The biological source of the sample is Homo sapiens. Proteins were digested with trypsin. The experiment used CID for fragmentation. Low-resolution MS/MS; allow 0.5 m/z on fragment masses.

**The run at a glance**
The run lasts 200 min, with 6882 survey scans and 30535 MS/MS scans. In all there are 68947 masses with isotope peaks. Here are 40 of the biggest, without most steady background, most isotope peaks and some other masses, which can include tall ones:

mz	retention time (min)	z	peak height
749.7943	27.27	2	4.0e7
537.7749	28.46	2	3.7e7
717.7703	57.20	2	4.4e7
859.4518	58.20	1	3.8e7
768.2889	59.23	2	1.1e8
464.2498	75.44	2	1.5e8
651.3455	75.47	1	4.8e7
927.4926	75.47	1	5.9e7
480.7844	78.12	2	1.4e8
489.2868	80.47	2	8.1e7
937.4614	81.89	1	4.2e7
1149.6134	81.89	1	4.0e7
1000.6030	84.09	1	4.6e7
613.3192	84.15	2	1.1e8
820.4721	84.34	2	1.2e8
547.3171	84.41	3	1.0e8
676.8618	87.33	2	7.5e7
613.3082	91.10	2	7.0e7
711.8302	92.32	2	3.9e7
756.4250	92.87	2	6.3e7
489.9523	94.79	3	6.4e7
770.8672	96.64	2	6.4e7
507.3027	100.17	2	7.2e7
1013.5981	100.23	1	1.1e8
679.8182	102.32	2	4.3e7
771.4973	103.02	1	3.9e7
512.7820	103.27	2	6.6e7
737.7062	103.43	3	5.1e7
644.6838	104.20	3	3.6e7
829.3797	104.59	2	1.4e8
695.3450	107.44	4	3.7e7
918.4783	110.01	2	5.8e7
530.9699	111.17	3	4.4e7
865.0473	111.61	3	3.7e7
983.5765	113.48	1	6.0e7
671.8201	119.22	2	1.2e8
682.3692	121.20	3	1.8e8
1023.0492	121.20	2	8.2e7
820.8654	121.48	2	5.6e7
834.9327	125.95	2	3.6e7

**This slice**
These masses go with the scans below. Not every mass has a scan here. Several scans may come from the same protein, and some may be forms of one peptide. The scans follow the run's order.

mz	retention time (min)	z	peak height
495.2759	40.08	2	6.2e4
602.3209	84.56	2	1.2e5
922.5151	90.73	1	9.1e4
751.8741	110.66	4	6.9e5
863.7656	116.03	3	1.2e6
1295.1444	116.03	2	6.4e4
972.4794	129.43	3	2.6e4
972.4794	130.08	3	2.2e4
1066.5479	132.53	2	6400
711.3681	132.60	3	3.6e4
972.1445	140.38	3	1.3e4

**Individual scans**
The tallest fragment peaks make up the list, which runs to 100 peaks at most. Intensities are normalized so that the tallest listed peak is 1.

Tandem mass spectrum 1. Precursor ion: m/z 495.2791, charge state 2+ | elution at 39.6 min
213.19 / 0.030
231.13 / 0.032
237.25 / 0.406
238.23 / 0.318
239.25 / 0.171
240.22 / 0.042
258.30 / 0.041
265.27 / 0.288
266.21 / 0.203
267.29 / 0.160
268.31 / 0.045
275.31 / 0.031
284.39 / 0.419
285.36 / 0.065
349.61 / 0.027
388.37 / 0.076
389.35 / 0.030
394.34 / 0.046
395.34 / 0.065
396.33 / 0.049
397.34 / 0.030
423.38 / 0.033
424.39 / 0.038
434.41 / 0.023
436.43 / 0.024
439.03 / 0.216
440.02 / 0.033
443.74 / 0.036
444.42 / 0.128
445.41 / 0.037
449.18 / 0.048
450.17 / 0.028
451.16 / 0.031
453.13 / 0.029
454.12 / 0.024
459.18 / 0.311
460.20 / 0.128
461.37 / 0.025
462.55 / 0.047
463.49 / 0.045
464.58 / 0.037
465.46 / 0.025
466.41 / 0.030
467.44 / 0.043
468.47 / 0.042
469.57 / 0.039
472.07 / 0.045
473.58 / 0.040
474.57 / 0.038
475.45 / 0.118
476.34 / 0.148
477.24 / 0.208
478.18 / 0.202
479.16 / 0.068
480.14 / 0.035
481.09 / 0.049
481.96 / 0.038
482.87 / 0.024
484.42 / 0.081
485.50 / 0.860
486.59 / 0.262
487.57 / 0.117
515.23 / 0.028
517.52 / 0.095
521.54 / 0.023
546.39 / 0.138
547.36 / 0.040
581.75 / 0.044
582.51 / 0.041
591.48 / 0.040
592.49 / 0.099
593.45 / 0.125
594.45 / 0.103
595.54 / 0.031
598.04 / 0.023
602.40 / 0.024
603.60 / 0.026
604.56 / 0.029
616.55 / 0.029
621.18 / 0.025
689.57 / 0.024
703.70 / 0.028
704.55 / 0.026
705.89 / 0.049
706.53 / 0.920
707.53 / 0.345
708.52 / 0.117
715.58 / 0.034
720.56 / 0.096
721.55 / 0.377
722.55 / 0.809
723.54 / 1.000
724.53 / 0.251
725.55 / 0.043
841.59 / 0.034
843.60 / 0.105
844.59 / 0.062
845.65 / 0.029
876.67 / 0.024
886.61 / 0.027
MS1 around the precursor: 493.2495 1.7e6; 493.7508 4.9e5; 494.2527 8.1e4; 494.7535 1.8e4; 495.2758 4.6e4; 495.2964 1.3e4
Candidate sequences: {"LRC(+71.04)ASIQK": "40%"}
From: Albumin (ALB, P02769, Bos taurus), a common contaminant, if the peptide is right
What each peak is: y2+ 275.31; y3+ 388.37; y7++ 439.03; b3+ 444.42; b3+ iso1 445.41; y4+ 475.45; y5+ 546.39; y5+ iso1 547.36; b5+ 602.40; b6+ 715.58; y6+ 720.56; b7+ 843.60; b7+ iso1 844.59; y7+ 876.67

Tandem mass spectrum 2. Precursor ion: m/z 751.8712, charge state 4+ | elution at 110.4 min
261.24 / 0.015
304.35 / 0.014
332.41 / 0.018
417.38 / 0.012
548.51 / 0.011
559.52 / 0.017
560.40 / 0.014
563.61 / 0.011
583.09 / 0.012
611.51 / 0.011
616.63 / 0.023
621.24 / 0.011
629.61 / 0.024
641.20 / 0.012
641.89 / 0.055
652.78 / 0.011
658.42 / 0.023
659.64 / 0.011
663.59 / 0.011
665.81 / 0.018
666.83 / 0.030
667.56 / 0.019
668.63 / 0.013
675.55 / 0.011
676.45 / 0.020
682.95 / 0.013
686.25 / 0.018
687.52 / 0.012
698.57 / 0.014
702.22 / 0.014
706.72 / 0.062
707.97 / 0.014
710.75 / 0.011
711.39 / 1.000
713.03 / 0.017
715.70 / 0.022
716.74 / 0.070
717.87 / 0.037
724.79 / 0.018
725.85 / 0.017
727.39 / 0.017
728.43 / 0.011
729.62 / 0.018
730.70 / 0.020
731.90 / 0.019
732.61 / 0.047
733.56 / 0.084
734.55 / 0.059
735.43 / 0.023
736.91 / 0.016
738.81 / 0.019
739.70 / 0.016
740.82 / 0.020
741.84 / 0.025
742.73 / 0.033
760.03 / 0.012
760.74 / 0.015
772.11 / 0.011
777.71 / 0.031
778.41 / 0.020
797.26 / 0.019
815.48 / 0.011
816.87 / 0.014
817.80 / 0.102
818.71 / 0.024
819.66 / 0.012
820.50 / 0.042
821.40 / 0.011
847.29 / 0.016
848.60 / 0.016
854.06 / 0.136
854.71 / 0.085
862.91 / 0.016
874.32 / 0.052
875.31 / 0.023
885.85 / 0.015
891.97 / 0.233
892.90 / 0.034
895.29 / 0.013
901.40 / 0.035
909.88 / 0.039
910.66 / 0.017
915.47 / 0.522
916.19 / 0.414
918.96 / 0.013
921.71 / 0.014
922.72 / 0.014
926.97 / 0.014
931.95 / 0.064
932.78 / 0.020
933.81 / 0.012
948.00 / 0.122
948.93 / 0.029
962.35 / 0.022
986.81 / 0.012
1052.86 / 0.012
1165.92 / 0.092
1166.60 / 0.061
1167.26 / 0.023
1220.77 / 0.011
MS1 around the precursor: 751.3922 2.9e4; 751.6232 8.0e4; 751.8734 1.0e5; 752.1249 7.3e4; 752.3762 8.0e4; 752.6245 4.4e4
Candidate sequences: {"YPALTKPEN(+0.98)QDIDWTLLEGETREER": "25%", "YPALTKPENQ(+0.98)DIDWTLLEGETREER": "10%", "YPALTKPENQDIDWTLLEGETREER via the M+1 peak": "5%"}
From: Plastin-3 (PLS3, P13797), if the peptide is right
What each peak is, taking the likeliest candidate: y11++ 666.83; y13++ 817.80; y20+++ 820.50; y21+++ 854.06; y22+++ 891.97; y23+++ 915.47; y24+++ 948.00; y19++ 1165.92

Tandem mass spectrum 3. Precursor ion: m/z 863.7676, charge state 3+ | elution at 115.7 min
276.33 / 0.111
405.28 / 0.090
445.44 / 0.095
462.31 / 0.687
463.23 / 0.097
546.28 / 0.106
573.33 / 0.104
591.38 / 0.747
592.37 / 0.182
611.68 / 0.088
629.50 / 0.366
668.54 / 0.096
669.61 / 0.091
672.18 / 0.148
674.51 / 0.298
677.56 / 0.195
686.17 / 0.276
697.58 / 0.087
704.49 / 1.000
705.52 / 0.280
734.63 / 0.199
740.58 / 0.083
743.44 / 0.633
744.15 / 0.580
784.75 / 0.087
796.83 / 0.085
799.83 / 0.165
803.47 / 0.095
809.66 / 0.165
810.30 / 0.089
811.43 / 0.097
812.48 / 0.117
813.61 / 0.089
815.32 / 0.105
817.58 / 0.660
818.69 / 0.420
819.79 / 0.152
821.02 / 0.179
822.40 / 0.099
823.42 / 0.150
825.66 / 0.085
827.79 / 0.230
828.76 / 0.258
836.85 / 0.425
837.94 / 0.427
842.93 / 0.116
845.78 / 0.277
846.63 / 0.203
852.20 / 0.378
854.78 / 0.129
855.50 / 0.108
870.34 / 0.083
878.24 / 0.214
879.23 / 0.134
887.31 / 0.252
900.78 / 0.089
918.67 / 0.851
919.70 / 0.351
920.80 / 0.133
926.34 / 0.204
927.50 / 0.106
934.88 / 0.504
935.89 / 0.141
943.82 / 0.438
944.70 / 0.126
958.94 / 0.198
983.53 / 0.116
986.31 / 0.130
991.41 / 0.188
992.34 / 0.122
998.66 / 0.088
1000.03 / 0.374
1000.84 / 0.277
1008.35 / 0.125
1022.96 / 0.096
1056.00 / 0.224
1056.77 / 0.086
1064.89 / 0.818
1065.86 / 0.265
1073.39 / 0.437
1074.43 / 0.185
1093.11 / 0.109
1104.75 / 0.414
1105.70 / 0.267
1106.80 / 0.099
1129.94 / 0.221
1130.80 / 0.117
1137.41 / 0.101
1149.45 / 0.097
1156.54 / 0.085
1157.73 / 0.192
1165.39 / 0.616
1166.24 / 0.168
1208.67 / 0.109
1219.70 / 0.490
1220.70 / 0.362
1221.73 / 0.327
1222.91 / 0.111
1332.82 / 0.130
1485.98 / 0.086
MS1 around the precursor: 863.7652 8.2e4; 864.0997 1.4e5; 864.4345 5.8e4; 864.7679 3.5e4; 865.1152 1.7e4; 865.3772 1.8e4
Candidate sequences: {"YPALTKPENQDIDWTLLEGETR": "99%"}
From: Plastin-3 (PLS3, P13797)
What each peak is: y2+ 276.33; y3+ 405.28; b4+ 445.44; y4+ 462.31; y4+ iso1 463.23; y5+ 591.38; y5+ iso1 592.37; b11++ 629.50; b6+ 674.51; b12++ 686.17; y6+ 704.49; y6+ iso1 705.52; b13-H2O++ 734.63; b13++ 743.44; y7+ 817.58; y7+ iso1 818.69; b14++ 836.85; y14++ 845.78; b15++ 887.31; y8+ 918.67; y8+ iso1 919.70; b16++ 943.82; b17++ 1000.03; y17++ 1022.96; b18++ 1064.89; y18++ 1073.39; b19++ 1093.11; y9+ 1104.75; y9+ iso1 1105.70; y19++ 1129.94; b20++ 1157.73; y20++ 1165.39; y10+ 1219.70; y10+ iso1 1220.70; y11+ 1332.82

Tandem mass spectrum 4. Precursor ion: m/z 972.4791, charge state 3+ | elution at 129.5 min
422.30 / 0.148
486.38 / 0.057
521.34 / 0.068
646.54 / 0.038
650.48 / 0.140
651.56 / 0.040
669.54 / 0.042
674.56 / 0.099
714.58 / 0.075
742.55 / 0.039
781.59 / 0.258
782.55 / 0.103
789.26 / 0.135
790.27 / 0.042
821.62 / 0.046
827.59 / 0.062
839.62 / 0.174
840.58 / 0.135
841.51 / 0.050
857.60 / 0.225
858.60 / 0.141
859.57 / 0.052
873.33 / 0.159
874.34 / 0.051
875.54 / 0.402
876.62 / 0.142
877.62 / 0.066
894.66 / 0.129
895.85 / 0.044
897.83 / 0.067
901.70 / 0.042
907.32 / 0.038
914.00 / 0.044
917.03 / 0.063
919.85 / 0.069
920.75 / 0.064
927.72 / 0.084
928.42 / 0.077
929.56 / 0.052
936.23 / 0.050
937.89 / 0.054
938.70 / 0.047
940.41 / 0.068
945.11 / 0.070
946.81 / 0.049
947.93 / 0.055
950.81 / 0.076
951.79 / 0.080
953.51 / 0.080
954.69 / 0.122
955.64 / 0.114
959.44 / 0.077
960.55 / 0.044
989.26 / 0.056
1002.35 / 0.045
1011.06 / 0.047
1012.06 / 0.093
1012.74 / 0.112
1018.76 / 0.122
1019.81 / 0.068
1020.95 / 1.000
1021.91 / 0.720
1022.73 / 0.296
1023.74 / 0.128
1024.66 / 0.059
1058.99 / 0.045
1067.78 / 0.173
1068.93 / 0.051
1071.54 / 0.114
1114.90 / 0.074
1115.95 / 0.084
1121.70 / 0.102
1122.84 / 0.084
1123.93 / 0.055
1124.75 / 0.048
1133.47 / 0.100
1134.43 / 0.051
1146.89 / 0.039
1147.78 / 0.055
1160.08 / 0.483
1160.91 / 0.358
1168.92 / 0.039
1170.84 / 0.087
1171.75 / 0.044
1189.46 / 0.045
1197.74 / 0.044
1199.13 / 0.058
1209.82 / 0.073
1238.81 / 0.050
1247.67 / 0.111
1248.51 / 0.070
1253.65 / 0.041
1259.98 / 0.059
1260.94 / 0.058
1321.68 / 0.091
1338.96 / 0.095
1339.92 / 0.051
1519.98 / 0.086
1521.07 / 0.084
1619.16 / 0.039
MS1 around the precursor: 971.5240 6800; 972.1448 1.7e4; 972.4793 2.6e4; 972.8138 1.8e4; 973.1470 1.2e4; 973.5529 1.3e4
Candidate sequences: {"SVADGQESTPPTPAPTSGIVGALMEVM(+15.99)QK via the M+1 peak": "90%"}
From: Actin nucleation-promoting factor WASL (WASL, O00401)
What each peak is: y3+ 422.30; y4+ 521.34; y5+ 650.48; y5+ iso1 651.56; b7-H2O+ 669.54; y6+ 781.59; y6+ iso1 782.55; y15++ 789.26; b9-H2O+ 857.60; b9-H2O+ iso1 858.60; y17++ 873.33; b9+ 875.54; b9+ iso1 876.62; y7+ 894.66; y7+ iso1 895.85; b10-H2O+ 954.69; y20++ 1020.95; b23++ 1067.78; y21++ 1071.54; y22++ 1114.90; y10+ 1121.70; y10+ iso1 1122.84; b24++ 1133.47; b14+ 1338.96; b14+ iso1 1339.92

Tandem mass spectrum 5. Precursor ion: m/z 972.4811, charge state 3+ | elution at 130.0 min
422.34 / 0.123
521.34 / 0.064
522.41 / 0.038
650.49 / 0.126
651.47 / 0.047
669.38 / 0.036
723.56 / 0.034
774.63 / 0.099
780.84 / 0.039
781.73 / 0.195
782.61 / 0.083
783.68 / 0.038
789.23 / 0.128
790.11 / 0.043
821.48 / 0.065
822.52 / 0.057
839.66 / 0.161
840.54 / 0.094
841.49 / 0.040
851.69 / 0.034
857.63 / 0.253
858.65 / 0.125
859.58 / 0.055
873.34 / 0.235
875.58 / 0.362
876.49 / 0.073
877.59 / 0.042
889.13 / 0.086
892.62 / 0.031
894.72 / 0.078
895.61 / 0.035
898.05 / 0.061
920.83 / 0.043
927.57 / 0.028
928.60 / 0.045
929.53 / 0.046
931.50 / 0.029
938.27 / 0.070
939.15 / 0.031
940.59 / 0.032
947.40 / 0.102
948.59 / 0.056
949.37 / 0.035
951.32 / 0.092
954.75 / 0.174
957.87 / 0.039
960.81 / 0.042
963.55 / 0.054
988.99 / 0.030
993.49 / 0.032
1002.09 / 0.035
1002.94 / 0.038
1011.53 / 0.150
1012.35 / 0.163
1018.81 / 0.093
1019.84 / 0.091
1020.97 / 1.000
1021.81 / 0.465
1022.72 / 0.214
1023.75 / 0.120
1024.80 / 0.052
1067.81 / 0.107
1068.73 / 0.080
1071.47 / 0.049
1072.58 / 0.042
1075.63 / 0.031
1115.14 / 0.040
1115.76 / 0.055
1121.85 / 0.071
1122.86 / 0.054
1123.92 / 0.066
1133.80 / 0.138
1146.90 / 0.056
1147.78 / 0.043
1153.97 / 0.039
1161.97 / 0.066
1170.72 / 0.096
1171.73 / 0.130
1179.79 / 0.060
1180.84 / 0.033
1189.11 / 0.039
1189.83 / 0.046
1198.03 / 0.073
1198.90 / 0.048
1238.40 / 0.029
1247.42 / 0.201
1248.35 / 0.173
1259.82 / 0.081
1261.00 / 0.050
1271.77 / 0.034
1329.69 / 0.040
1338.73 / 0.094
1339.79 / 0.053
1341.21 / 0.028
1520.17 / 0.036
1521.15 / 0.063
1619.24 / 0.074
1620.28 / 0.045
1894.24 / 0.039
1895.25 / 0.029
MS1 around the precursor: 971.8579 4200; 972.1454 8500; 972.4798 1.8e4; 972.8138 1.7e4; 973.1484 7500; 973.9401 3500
Candidate sequences: {"SVADGQ(+0.98)ESTPPTPAPTSGIVGALMEVM(+15.99)QK": "80%", "SVADGQESTPPTPAPTSGIVGALMEVM(+15.99)QK via the M+1 peak": "10%"}
The extra dalton could be deamidation or an isotope peak.
From: Actin nucleation-promoting factor WASL (WASL, O00401)
What each peak is, taking the likeliest candidate: y3+ 422.34; y5+ 650.49; y5+ iso1 651.47; y6+ 781.73; y6+ iso1 782.61; y15++ 789.23; y17++ 873.34; b19-H2O++ 889.13; y7+ 894.72; y7+ iso1 895.61; y20++ 1020.97; y9+ 1022.72; y9+ iso1 1023.75; y21++ 1071.47; y10+ 1121.85; y10+ iso1 1122.86; b24++ 1133.80; b12+ 1171.73

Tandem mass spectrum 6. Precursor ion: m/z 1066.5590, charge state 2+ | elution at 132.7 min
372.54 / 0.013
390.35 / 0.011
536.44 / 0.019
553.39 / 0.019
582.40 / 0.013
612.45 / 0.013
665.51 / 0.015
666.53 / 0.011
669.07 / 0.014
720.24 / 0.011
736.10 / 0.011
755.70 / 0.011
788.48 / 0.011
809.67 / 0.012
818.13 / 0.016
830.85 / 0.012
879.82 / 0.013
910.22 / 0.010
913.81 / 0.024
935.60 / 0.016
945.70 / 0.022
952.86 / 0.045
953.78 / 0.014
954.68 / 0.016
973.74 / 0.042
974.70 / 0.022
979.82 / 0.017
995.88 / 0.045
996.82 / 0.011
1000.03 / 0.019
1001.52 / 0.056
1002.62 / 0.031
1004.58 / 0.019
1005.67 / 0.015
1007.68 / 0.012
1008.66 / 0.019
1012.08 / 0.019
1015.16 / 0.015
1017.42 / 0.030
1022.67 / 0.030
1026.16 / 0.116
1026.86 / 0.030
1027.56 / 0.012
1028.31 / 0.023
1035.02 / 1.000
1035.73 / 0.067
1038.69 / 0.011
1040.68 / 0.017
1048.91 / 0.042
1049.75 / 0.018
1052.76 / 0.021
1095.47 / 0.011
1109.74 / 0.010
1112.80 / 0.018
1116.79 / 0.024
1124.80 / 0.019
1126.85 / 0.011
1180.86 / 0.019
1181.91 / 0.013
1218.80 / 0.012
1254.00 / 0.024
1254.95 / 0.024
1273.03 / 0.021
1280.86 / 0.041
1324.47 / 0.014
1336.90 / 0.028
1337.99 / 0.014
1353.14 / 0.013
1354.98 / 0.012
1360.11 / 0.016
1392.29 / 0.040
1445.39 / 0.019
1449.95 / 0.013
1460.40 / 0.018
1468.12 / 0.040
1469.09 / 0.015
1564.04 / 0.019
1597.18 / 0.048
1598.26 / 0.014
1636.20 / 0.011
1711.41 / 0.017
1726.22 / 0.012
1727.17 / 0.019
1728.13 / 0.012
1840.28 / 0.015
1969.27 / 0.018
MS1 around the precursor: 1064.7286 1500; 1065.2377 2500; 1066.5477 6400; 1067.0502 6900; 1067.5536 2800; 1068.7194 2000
Candidate sequences: {"NEALAALLRDGETLEELM(+15.99)K": "90%"}
From: Plastin-3 (PLS3, P13797)
What each peak is: b9+ 952.86; b9+ iso1 953.78; y9-NH3+ 1048.91; y9-NH3+ iso1 1049.75; b12+ 1254.00; b14+ 1468.12; b14+ iso1 1469.09; b15+ 1597.18; b15+ iso1 1598.26

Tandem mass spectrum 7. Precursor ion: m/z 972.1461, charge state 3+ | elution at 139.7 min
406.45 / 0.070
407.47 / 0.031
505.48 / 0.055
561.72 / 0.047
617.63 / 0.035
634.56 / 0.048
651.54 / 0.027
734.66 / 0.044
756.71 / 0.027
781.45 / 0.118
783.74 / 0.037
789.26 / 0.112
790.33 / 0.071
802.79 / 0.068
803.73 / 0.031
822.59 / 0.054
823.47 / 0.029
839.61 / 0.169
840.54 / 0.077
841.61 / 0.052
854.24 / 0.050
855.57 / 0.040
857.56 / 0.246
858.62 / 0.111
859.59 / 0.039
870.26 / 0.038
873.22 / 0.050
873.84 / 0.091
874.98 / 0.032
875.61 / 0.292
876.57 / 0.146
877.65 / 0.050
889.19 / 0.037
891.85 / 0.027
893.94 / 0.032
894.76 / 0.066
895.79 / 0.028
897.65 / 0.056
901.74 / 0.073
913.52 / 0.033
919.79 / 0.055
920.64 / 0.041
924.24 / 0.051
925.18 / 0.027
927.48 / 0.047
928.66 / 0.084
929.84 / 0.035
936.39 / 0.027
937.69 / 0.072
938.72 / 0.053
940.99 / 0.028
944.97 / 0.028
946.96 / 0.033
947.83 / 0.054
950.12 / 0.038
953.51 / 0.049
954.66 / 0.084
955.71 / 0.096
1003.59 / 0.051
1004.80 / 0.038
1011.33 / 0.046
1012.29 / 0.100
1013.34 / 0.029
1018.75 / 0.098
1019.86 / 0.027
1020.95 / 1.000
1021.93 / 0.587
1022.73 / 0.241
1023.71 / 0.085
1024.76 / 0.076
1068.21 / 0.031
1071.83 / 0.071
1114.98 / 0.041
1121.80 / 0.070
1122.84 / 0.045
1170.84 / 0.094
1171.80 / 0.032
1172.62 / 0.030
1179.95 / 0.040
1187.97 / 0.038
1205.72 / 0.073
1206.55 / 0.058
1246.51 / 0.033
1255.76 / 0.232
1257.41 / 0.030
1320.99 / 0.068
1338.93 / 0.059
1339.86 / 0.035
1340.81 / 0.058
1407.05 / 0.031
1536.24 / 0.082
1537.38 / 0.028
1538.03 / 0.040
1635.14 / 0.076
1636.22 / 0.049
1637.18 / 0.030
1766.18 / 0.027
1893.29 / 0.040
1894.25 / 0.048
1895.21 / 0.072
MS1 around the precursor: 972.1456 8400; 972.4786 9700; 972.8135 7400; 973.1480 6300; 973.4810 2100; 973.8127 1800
Candidate sequences: {"SVADGQESTPPTPAPTSGIVGALM(+15.99)EVMQK": "85%"}
From: Actin nucleation-promoting factor WASL (WASL, O00401)
What each peak is: y3+ 406.45; y4+ 505.48; y5+ 634.56; y6+ 781.45; y15++ 789.26; b9-H2O+ 857.56; b9-H2O+ iso1 858.62; y17++ 873.22; b9+ 875.61; b9+ iso1 876.57; y7+ 894.76; y7+ iso1 895.79; b19++ 897.65; b10-H2O+ 954.66; b10-NH3+ 955.71; y20++ 1020.95; y22++ 1114.98; y10+ 1121.80; y10+ iso1 1122.84; b12+ 1170.84; b12+ iso1 1171.80; b14+ 1338.93; b14+ iso1 1339.86; b20+ 1893.29; b20+ iso1 1894.25

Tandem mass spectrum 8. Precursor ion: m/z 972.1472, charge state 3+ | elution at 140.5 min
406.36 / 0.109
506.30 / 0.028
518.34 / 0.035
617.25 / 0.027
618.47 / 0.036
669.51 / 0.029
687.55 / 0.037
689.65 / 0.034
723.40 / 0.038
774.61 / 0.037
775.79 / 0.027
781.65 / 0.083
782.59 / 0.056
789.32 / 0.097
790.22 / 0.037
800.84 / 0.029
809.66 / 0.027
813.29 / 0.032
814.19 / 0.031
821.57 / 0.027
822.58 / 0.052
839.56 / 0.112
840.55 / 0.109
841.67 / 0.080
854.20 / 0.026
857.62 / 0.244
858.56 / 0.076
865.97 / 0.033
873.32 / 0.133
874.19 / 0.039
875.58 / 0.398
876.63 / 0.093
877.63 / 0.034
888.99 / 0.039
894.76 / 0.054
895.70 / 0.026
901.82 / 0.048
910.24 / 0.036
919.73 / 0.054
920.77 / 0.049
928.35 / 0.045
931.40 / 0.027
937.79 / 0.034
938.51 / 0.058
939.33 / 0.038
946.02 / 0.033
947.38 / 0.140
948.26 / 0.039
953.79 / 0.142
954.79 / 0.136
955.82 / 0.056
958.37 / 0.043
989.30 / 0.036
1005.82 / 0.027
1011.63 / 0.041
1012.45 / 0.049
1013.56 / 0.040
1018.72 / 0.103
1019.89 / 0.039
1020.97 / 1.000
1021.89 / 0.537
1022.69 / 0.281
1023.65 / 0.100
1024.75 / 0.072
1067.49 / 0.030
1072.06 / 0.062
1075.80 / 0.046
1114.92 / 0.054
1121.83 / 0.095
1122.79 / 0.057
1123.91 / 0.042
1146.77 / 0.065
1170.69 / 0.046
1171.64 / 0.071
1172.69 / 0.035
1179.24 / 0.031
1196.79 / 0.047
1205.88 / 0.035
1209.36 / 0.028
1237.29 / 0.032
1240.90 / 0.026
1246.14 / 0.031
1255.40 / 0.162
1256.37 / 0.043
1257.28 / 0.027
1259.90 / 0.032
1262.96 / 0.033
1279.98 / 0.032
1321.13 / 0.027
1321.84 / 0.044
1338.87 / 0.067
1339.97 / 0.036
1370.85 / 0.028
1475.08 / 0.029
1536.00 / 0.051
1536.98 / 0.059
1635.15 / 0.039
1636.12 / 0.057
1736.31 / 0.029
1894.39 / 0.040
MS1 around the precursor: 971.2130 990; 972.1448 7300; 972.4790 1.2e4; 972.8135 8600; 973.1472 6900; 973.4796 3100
Same precursor as scan 7. Recurring here: that scan's y3+, y6+, y7+, y10+, y15++, y17++, y20++ and y22++.
Candidate sequences: {"SVADGQESTPPTPAPTSGIVGALM(+15.99)EVMQK": "85%"}
From: Actin nucleation-promoting factor WASL (WASL, O00401)
What each peak is: y3+ 406.36; b7-H2O+ 669.51; b7+ 687.55; b8+ 774.61; y6+ 781.65; y15++ 789.32; b9-H2O+ 857.62; y17++ 873.32; b9+ 875.58; y7+ 894.76; y7+ iso1 895.70; b20++ 947.38; y20++ 1020.97; y22++ 1114.92; y10+ 1121.83; y10+ iso1 1122.79; b12+ 1170.69; y23++ 1179.24; b26++ 1255.40; b14+ 1338.87; b14+ iso1 1339.97; b16+ 1536.98

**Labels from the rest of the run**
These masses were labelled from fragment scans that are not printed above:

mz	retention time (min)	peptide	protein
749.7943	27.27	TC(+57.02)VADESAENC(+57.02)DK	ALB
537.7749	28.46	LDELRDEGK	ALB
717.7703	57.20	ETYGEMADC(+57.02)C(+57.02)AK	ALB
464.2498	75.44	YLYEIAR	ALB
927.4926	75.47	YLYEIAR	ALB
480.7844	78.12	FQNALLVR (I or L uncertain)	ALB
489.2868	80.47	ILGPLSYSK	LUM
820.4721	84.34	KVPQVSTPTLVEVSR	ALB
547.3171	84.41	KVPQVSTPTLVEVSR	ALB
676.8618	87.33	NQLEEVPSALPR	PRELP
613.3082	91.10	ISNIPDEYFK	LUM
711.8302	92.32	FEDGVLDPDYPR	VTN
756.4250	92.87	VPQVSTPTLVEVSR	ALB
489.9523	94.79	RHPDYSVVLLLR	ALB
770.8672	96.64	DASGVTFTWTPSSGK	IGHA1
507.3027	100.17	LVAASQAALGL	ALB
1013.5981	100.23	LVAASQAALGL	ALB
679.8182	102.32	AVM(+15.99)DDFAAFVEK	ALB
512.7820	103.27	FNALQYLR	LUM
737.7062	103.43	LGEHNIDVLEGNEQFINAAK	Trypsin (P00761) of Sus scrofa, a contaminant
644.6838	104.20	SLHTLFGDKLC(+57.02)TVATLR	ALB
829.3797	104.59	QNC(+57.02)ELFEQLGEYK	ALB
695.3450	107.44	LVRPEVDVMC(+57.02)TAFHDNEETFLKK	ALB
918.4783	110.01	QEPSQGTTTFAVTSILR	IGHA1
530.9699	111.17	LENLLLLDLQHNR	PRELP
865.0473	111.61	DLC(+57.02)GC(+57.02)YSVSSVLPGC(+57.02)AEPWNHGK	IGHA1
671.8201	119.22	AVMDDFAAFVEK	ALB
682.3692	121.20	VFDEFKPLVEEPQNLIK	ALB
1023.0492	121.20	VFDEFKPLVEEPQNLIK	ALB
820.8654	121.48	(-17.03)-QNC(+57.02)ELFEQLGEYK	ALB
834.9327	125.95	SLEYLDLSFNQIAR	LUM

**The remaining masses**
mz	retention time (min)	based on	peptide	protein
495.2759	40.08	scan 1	LRC(+71.04)ASIQK (only a guess)	ALB of Bos taurus, a contaminant, if the peptide is right
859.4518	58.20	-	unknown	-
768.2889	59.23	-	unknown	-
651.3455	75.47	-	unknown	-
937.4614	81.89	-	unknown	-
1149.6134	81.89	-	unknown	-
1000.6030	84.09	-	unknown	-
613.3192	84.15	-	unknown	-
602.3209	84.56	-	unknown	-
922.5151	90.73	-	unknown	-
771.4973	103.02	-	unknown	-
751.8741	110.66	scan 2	YPALTKPEN(+0.98)QDIDWTLLEGETREER (only a guess)	PLS3, if the peptide is right
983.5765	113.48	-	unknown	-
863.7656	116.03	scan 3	YPALTKPENQDIDWTLLEGETR	PLS3
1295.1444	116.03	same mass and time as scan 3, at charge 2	YPALTKPENQDIDWTLLEGETR	PLS3
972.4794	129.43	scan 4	SVADGQESTPPTPAPTSGIVGALMEVM(+15.99)QK via the M+1 peak	WASL
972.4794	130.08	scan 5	SVADGQ(+0.98)ESTPPTPAPTSGIVGALMEVM(+15.99)QK (uncertain)	WASL
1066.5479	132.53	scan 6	NEALAALLRDGETLEELM(+15.99)K	PLS3
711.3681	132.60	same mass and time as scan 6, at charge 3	NEALAALLRDGETLEELM(+15.99)K	PLS3
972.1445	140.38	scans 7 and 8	SVADGQESTPPTPAPTSGIVGALM(+15.99)EVMQK	WASL

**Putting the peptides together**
- Scans 3 and 6: 2 peptides of Plastin-3 (PLS3, P13797). These scans cover residues 248-266 and 377-398 of its 630 residues. Scan 2 may belong here too.